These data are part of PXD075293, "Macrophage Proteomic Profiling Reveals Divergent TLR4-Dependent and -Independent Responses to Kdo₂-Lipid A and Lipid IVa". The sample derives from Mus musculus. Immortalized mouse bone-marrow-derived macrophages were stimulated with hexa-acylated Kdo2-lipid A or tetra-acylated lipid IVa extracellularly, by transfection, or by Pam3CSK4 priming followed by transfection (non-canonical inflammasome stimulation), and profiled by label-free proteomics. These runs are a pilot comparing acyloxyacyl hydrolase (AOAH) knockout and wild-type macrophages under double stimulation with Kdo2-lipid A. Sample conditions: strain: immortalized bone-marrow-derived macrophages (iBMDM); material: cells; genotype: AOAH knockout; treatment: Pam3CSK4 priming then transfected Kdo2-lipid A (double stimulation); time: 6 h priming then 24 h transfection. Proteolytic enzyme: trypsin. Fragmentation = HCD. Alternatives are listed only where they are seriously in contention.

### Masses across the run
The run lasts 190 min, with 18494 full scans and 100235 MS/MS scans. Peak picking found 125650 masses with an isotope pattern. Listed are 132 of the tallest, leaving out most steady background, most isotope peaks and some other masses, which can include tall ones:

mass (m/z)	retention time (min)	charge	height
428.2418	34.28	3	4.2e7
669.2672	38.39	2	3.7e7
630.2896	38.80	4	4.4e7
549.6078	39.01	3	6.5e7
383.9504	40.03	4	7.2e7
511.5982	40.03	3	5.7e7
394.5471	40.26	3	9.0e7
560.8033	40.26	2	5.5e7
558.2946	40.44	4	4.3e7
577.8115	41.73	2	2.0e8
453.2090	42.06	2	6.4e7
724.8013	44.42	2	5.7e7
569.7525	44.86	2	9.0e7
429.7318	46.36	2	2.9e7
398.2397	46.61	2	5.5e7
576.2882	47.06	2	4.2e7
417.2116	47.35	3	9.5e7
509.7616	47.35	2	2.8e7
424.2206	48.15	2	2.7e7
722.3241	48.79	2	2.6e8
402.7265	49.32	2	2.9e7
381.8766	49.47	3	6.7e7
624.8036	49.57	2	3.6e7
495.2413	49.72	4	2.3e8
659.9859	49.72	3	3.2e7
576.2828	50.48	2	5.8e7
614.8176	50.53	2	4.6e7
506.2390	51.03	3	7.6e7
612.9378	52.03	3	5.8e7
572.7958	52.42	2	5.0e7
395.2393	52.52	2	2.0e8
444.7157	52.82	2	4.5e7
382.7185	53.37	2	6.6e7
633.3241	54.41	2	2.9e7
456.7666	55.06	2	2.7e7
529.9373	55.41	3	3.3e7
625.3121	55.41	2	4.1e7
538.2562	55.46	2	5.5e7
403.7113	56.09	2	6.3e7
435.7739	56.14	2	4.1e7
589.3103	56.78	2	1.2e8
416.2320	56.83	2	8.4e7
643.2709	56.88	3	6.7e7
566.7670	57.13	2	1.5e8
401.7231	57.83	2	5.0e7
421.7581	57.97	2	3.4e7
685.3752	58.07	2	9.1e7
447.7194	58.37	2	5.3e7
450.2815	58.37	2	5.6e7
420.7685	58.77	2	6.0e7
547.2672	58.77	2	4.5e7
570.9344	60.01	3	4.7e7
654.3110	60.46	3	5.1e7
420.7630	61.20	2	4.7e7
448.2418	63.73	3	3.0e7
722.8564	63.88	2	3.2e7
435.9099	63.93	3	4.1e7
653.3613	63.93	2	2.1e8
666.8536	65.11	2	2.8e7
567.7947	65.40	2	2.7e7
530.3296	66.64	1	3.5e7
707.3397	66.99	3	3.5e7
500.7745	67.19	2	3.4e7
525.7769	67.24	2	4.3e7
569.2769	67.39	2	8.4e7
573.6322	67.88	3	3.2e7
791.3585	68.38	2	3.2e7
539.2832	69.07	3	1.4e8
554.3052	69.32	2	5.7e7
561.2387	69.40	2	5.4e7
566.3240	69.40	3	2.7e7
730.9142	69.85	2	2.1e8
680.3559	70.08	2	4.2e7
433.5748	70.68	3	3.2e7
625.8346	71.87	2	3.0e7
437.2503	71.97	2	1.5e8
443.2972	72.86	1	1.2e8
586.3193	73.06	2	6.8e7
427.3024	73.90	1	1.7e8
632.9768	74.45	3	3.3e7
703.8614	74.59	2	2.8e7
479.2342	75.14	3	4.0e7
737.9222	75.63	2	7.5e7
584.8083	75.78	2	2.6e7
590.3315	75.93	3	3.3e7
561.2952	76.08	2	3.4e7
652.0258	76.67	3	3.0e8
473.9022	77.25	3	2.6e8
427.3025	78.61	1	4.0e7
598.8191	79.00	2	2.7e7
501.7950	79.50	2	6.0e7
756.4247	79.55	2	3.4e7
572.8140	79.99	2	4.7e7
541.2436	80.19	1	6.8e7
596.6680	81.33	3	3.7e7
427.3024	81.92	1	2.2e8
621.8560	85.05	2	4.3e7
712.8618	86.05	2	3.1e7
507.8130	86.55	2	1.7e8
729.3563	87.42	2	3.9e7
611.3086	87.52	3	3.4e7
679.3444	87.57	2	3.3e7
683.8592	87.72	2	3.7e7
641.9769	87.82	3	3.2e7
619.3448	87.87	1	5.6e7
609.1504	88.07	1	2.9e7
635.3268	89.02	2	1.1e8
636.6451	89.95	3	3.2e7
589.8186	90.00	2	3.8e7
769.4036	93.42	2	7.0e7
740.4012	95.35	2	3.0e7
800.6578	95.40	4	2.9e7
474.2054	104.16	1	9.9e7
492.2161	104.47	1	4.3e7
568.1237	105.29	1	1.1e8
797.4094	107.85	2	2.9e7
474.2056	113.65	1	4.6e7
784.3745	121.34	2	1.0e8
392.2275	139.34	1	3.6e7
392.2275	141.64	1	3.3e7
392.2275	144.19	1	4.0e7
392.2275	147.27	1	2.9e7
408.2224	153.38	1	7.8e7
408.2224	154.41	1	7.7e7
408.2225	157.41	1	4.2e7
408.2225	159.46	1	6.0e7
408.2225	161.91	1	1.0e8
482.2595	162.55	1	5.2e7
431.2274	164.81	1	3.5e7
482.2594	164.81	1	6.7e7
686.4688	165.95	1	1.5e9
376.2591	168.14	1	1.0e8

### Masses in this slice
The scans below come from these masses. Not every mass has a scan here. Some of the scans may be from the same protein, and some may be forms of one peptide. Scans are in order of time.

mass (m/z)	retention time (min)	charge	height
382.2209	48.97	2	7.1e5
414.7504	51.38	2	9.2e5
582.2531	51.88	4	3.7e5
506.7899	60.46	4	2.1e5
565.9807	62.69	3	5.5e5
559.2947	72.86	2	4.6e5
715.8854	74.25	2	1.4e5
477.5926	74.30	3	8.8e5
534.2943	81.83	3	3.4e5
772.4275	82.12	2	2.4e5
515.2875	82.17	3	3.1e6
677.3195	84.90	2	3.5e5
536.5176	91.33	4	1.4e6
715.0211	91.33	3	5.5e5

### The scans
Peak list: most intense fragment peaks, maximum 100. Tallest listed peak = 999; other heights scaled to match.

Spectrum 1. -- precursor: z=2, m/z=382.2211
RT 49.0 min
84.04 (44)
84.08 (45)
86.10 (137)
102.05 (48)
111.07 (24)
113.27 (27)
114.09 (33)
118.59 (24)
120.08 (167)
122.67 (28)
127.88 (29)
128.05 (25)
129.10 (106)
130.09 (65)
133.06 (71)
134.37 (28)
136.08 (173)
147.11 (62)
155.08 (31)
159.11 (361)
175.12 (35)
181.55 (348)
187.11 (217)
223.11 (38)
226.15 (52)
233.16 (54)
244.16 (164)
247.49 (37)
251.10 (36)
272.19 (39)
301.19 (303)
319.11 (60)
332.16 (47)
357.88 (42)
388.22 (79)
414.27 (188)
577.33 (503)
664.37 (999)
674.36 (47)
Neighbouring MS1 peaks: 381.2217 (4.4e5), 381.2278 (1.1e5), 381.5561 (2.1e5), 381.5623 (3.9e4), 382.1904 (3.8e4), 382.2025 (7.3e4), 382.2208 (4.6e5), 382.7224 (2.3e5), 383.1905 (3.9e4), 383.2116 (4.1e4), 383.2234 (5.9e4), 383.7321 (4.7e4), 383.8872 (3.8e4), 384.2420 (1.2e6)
Peak assignments: 147.11 is y1 +K; 244.16 is y2 +P; 301.19 is y3 +G; 414.27 is y4 +L; 577.33 is y5 +Y; 664.37 is y6 +S; 187.11 is b2 +VS; 129.10 is y1-18; 130.09 is y1-17; 226.15 is y2-18; 332.16 is b3-18; 159.11 is a2; 155.08 is int GP; 223.11 is int SY-28; 251.10 is int SY; 84.08 is imm(K-17); 86.10 is imm(L/I); 136.08 is imm(Y)
Proposed peptide: VSYLGPK
Confidence in the match: 0.99
Competing matches: n/a
Protein: Copper transport protein ATOX1 (Atox1, O08997)

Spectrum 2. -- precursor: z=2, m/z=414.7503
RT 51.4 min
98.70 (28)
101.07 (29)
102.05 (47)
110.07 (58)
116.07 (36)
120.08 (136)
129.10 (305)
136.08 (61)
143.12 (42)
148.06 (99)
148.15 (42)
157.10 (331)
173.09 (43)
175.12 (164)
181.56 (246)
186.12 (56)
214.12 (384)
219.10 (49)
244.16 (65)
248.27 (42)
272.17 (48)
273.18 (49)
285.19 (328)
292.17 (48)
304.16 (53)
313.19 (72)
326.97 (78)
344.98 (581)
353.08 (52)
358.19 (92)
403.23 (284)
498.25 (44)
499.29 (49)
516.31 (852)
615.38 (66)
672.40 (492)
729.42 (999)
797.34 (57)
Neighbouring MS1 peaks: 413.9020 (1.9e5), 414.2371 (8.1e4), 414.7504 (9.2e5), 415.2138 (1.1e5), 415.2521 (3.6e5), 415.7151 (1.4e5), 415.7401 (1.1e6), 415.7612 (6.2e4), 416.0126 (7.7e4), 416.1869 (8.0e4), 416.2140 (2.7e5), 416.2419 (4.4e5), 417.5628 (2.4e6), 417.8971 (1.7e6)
Peak assignments: 175.12 is y1 +R; 304.16 is y2 +E; 403.23 is y3 +V; 516.31 is y4 +L; 615.38 is y5 +V; 672.40 is y6 +G; 729.42 is y7 +G; 157.10 is b2 +VG; 214.12 is b3 +G; 313.19 is b4 +V; 129.10 is a2; 186.12 is a3; 285.19 is a4; 102.05 is imm(E)
Proposed peptide: VGGVLVER
Confidence in the match: 0.99
Competing matches: n/a
Protein: Prefoldin subunit 2 (Pfdn2, O70591)

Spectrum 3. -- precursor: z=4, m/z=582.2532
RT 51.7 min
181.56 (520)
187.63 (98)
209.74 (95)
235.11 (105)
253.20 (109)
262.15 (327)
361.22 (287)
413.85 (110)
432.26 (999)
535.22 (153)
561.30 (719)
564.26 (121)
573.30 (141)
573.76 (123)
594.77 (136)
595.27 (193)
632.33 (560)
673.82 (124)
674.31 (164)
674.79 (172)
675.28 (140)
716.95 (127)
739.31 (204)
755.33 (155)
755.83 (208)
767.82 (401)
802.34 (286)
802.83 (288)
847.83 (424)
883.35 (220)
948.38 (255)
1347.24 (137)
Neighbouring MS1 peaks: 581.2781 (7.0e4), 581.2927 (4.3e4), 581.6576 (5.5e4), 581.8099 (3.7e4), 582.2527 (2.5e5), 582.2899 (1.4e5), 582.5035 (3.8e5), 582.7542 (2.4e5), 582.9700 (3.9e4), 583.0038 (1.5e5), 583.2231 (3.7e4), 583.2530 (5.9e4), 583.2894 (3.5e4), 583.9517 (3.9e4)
Peak assignments: 262.15 is y2 +SR; 361.22 is y3 +V; 432.26 is y4 +A; 561.30 is y5 +E; 632.33 is y6 +A; 594.77 is b10(2+); 674.79 is b11(2+) +C[Carbamidomethyl]; 739.31 is b12(2+) +E; 767.82 is b13(2+) +G; 847.83 is b14(2+) +C[Carbamidomethyl]; 883.35 is b15(2+) +A; 235.11 is int FS; 595.27 is b10(2+) M+1
Proposed peptide: PKHEFSVDM[Oxidation]TC[Carbamidomethyl]EGC[Carbamidomethyl]AEAVSR
Confidence in the match: 0.90
Competing matches: n/a
Protein: Copper transport protein ATOX1 (Atox1, O08997)

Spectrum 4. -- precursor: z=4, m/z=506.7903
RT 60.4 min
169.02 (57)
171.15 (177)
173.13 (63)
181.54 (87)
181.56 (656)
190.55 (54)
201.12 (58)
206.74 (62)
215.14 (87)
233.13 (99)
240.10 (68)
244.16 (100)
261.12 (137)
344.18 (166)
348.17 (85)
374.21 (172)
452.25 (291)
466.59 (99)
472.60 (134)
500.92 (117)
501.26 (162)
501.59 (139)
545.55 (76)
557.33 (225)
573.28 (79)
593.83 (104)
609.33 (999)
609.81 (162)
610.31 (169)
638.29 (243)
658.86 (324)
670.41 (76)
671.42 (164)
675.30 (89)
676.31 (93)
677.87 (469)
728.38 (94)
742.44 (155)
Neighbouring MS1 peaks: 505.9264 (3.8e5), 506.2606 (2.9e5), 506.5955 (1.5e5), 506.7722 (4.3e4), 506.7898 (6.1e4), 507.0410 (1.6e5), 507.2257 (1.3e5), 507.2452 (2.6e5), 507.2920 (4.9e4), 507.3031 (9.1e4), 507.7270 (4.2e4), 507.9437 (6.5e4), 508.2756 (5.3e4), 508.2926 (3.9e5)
Peak assignments: 593.83 is y10(2+); 677.87 is y12(2+) +PA; 452.25 is y12(3+); 201.12 is b2 +TV; 557.33 is b5 +KEV; 670.41 is b6 +L; 173.13 is a2
Proposed peptide: TVKEVLPALEGNKEQIQK
Confidence in the match: 0.60
Competing matches: other, 0.40
Protein: Prefoldin subunit 2 (Pfdn2, O70591), if the peptide is right

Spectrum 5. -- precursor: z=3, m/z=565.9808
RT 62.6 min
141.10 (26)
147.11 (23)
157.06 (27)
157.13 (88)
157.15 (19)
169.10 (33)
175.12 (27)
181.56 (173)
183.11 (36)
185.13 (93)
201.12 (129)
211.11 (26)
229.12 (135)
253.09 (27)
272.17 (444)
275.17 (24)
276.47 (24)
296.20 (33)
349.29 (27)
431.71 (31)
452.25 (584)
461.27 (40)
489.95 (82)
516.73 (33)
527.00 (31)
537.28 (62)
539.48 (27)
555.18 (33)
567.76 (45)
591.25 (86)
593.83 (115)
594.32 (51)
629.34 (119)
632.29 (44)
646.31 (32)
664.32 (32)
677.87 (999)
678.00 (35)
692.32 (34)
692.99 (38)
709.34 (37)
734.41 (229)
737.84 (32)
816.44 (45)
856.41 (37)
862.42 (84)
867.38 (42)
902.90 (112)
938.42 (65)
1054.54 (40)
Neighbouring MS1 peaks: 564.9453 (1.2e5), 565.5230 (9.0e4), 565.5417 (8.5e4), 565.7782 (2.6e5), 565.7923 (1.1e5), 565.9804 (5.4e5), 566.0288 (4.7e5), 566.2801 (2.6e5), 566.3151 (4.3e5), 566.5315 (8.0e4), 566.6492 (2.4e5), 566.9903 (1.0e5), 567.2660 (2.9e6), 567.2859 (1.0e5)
Peak assignments: 147.11 is y1 +K; 275.17 is y2 +Q; 537.28 is y9(2+); 593.83 is y10(2+) +L; 629.34 is y11(2+) +A; 677.87 is y12(2+) +P; 452.25 is y12(3+); 734.41 is y13(2+) +L; 229.12 is b2 +EV; 211.11 is b2-18; 201.12 is a2
Proposed peptide: EVLPALEGNKEQIQK
Confidence in the match: 0.99
Competing matches: n/a
Protein: Prefoldin subunit 2 (Pfdn2, O70591)

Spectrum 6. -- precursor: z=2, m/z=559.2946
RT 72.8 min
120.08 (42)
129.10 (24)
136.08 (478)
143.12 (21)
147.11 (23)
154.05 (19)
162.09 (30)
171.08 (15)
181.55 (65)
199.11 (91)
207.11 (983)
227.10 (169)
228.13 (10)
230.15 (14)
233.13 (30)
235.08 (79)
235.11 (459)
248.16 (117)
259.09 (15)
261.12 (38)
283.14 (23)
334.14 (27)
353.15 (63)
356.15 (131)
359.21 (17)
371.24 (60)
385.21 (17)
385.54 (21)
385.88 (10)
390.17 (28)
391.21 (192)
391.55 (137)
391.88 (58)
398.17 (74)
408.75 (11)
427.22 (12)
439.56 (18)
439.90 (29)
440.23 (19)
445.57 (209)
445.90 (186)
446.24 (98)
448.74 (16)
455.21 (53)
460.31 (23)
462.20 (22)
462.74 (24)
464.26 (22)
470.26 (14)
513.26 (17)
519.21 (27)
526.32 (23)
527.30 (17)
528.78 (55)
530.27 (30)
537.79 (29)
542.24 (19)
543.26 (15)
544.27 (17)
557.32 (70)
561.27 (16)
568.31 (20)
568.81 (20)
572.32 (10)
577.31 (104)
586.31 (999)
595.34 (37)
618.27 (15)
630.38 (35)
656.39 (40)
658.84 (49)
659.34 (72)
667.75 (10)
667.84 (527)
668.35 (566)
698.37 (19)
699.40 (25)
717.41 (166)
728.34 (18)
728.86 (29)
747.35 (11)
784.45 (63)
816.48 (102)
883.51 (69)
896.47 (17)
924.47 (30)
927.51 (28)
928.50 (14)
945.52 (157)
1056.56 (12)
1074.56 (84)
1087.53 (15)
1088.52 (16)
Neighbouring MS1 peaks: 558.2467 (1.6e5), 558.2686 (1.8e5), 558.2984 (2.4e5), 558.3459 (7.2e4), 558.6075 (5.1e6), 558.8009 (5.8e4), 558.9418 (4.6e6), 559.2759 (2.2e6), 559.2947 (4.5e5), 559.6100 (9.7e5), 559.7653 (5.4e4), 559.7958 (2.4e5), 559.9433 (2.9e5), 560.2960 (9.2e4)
Peak assignments: 371.24 is y3 +PVR; 557.32 is y4 +W; 656.39 is y5 +V; 784.45 is y6 +Q; 883.51 is y7 +V; 235.08 is b2 +SM[Oxidation]; 334.14 is b3 +V; 462.20 is b4 +Q; 561.27 is b5 +V; 747.35 is b6 +W; 171.08 is b2-64; 543.26 is b5-18
Proposed peptide: SM[Oxidation]VQVWPVR
Confidence in the match: 0.45
Competing matches: other, 0.55
Protein: V-type proton ATPase catalytic subunit A (Atp6v1a, P50516), if the peptide is right

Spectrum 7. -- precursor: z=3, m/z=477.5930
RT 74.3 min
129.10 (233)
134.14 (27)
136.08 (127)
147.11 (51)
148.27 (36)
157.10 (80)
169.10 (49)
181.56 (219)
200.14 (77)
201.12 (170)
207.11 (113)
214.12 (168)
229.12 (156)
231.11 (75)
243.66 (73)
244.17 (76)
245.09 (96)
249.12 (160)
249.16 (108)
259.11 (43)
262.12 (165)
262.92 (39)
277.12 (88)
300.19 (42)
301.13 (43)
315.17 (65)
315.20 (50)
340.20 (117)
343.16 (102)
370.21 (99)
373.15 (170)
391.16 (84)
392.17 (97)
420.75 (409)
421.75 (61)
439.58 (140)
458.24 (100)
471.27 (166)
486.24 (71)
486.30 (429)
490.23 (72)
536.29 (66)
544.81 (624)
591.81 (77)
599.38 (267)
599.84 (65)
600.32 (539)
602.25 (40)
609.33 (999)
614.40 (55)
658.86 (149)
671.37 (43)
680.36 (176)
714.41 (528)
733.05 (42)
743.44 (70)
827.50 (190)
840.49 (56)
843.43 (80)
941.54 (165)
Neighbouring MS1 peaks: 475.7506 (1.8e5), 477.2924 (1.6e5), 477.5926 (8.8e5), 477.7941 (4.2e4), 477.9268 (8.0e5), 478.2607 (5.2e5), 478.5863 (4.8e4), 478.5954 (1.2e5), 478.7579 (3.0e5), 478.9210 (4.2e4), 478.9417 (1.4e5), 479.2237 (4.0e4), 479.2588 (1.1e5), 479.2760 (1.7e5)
Peak assignments: 147.11 is y1 +K; 486.30 is y4 +PNK; 243.66 is y4(2+); 599.38 is y5 +L; 300.19 is y5(2+); 714.41 is y6 +D; 827.50 is y7 +I; 941.54 is y8 +N; 471.27 is y8(2+); 544.81 is y9(2+) +F; 609.33 is y10(2+) +E; 658.86 is y11(2+) +V; 439.58 is y11(3+); 214.12 is b3 +GGV; 343.16 is b4 +E; 490.23 is b5 +F; 129.10 is y1-18; 600.32 is y10-18(2+); 315.17 is a4; 157.10 is int GV; 201.12 is int VE-28; 229.12 is int VE; 249.12 is int EF-28; 259.11 is int EF-18; 262.12 is int FN; 277.12 is int EF; 340.20 is int PNK; 373.15 is int EFN-18; 391.16 is int EFN
Proposed peptide: GGVEFNIDLPNKK
Confidence in the match: 0.99
Competing matches: n/a
Protein: Copper transport protein ATOX1 (Atox1, O08997)

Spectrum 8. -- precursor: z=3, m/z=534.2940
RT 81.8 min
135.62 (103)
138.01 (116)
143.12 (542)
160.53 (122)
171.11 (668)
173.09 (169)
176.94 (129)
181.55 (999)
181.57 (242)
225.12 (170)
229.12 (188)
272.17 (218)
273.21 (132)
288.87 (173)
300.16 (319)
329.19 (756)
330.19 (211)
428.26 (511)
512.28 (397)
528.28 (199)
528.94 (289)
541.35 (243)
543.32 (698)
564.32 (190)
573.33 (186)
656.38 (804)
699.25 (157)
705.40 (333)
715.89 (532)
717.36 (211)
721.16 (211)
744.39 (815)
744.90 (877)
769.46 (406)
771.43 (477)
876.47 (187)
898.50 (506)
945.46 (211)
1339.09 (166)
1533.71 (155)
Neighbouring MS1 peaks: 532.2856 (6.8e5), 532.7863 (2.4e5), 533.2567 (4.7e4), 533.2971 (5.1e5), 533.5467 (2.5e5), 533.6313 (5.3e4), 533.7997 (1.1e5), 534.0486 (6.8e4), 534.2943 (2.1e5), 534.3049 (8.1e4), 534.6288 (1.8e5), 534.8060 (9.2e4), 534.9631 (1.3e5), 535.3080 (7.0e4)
Peak assignments: 543.32 is y4; 272.17 is y4(2+); 771.43 is y6 +DL; 715.89 is y12(2+); 744.39 is y13(2+) +G; 171.11 is b2 +LG; 717.36 is b7; 945.46 is b9 +ID; 428.26 is y3-18; 564.32 is y9-18(2+); 143.12 is a2; 744.90 is y13(2+) M+1
Proposed peptide: LGGVEFNIDLPNK[Carbamidomethyl]K
Confidence in the match: 0.40
Competing matches: LGGVEFNIDLPNKK[Carbamidomethyl], 0.30; other, 0.30
The peaks do not settle the modification site.
Protein: Copper transport protein ATOX1 (Atox1, O08997), if the peptide is right

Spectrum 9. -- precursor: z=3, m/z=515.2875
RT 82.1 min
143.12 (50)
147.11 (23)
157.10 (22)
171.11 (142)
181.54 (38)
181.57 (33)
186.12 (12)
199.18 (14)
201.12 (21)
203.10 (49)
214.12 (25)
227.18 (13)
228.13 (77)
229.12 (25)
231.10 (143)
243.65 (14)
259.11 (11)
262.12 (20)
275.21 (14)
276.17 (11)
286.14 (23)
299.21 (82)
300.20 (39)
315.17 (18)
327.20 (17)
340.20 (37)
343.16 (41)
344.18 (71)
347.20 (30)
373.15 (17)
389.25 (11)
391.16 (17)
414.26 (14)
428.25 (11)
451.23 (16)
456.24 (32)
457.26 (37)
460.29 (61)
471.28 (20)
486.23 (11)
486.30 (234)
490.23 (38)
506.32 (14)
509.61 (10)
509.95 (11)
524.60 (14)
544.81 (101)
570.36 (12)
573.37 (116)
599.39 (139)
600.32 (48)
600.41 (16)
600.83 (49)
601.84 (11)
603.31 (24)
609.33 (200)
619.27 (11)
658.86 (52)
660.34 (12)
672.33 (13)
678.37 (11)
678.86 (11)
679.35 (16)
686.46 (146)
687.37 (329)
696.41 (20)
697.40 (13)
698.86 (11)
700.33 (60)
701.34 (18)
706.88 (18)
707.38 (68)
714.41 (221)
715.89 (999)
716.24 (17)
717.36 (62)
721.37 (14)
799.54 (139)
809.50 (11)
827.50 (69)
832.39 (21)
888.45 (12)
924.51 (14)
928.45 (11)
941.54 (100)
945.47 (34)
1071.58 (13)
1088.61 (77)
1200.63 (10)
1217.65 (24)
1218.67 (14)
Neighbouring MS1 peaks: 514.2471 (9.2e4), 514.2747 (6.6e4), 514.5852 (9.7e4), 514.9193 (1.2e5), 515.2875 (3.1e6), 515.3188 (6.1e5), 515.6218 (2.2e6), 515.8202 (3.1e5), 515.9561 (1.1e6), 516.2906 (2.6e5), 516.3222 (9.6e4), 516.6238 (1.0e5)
Compared with scan 7, the neutral mass is about 113.08 Da heavier. Recurring here: that scan's y5(2+), y6, y7, y8, y8(2+), y9(2+), y10(2+) and y11(2+). Moved by the same mass: that scan's b3 to 327.20 (b4 here), b4 to 456.24 (b5 here), b5 to 603.31 (b6 here).
Peak assignments: 147.11 is y1 +K; 275.21 is y2 +K; 389.25 is y3 +N; 486.30 is y4 +P; 243.65 is y4(2+); 599.39 is y5 +L; 300.20 is y5(2+); 714.41 is y6 +D; 827.50 is y7 +I; 414.26 is y7(2+); 941.54 is y8 +N; 471.28 is y8(2+); 1088.61 is y9 +F; 544.81 is y9(2+); 1217.65 is y10 +E; 609.33 is y10(2+); 658.86 is y11(2+) +V; 687.37 is y12(2+) +G; 715.89 is y13(2+) +G; 171.11 is b2 +LG; 228.13 is b3 +G; 327.20 is b4 +V; 456.24 is b5 +E; 603.31 is b6 +F; 717.36 is b7 +N; 945.47 is b9 +ID; 696.41 is y6-18; 809.50 is y7-18; 924.51 is y8-17; 1071.58 is y9-17; 1200.63 is y10-17; 600.32 is y10-18(2+); 678.37 is y12-18(2+); 678.86 is y12-17(2+); 706.88 is y13-18(2+); 707.38 is y13-17(2+); 700.33 is b7-17; 928.45 is b9-17; 143.12 is a2; 299.21 is a4; 428.25 is a5; 509.61 is precursor-17(3+); 157.10 is int GV; 201.12 is int VE-28; 214.12 is int GGV; 229.12 is int VE; 262.12 is int FN; 286.14 is int GVE; 340.20 is int PNK; 343.16 is int NID; 373.15 is int EFN-18; 391.16 is int EFN; 490.23 is int VEFN; 509.95 is precursor-17(3+) M+1; 600.83 is y10-18(2+) M+1
Proposed peptide: LGGVEFNIDLPNKK
Confidence in the match: 0.99
Competing matches: n/a
Protein: Copper transport protein ATOX1 (Atox1, O08997)
Probably co-isolated: TEIIILATR, 2+, precursor 515.32. Ions: 231.10 is b2; 276.17 is y2; 344.18 is b3; 347.20 is y3; 457.26 is b4; 460.29 is y4; 573.37 is y5; 686.46 is y6; 799.54 is y7

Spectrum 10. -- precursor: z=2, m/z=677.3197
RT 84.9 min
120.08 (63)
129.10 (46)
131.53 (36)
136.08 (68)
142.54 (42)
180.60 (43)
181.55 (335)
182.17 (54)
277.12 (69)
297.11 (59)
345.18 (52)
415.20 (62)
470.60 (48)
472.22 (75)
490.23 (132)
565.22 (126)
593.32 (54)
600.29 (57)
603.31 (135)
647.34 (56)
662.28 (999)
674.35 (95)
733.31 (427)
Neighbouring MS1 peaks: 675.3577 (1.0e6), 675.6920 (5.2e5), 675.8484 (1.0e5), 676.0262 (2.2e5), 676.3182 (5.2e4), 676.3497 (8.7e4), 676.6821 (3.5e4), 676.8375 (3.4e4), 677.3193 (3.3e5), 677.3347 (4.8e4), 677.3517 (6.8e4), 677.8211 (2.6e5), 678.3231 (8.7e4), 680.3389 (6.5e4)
Peak assignments: 297.11 is y2 +YD; 565.22 is y5 +PGN; 662.28 is y6 +P; 733.31 is y7 +A; 490.23 is b5-18; 603.31 is b6-18; 674.35 is b7-18; 136.08 is imm(Y)
Proposed peptide: GSVTYIAPPGNYD
Confidence in the match: 0.90
Competing matches: n/a
Protein: V-type proton ATPase catalytic subunit A (Atp6v1a, P50516)

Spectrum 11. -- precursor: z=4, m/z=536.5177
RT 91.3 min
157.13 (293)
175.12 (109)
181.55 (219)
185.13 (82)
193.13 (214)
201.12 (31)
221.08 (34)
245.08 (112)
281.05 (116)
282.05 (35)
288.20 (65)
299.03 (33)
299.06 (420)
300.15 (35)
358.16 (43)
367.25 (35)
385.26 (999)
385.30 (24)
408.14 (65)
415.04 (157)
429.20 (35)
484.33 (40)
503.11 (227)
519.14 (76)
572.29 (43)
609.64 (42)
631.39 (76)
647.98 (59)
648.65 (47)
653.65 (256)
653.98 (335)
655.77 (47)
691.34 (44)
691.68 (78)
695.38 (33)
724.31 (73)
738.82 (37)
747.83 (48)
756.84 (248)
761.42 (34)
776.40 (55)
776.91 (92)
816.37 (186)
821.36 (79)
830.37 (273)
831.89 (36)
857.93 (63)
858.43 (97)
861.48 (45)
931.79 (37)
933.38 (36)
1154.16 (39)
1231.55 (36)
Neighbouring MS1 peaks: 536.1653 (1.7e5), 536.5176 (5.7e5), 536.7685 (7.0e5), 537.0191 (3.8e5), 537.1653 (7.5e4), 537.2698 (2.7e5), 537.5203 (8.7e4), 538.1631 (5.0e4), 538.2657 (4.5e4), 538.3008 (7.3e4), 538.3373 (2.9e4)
Peak assignments: 175.12 is y1 +R; 288.20 is y2 +L; 385.26 is y3 +P; 193.13 is y3(2+); 484.33 is y4 +V; 631.39 is y5 +F; 861.48 is y7 +TE; 776.40 is y12(2+); 857.93 is y13(2+) +Y; 572.29 is y13(3+); 653.65 is y15(3+) +DE; 691.34 is y16(3+) +L; 185.13 is b2 +AL; 300.15 is b3 +D; 429.20 is b4 +E; 756.84 is b12(2+); 830.37 is b13(2+) +F; 747.83 is b12-18(2+); 821.36 is b13-18(2+); 157.13 is a2; 245.08 is int DE; 358.16 is int LDE; 653.98 is y15(3+) M+1; 776.91 is y12(2+) M+1; 858.43 is y13(2+) M+1
Proposed peptide: ALDEYYDKHFTEFVPLR
Confidence in the match: 0.99
Competing matches: n/a
Protein: V-type proton ATPase catalytic subunit A (Atp6v1a, P50516)

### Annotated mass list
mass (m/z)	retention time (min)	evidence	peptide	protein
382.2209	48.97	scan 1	VSYLGPK	Atox1
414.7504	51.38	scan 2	VGGVLVER	Pfdn2
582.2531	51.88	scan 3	PKHEFSVDM[Oxidation]TC[Carbamidomethyl]EGC[Carbamidomethyl]AEAVSR	Atox1
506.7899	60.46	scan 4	TVKEVLPALEGNKEQIQK (uncertain)	Pfdn2, if the peptide is right
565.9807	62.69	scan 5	EVLPALEGNKEQIQK	Pfdn2
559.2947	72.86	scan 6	SM[Oxidation]VQVWPVR (only a guess)	Atp6v1a, if the peptide is right
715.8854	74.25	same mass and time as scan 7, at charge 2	GGVEFNIDLPNKK	Atox1
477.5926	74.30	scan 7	GGVEFNIDLPNKK	Atox1
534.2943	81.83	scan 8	LGGVEFNIDLPNK[Carbamidomethyl]K (only a guess)	Atox1, if the peptide is right
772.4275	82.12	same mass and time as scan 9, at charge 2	LGGVEFNIDLPNKK	Atox1
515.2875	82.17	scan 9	LGGVEFNIDLPNKK	Atox1
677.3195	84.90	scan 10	GSVTYIAPPGNYD	Atp6v1a
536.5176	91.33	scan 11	ALDEYYDKHFTEFVPLR	Atp6v1a
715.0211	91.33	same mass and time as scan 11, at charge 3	ALDEYYDKHFTEFVPLR	Atp6v1a

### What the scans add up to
- Scans 1, 3, 7 and 9: 4 peptides of Copper transport protein ATOX1 (Atox1, O08997). These scans cover residues 2-21, 26-39 and 62-68 of its 68 residues. Scan 8 may belong here too.
- Scans 2 and 5: 2 peptides of Prefoldin subunit 2 (Pfdn2, O70591). These scans cover residues 74-81 and 85-99 of its 154 residues. Scan 4 may belong here too.
- Scans 10 and 11: 2 peptides of V-type proton ATPase catalytic subunit A (Atp6v1a, P50516). These scans cover residues 174-186 and 460-476 of its 617 residues. Scan 6 may belong here too.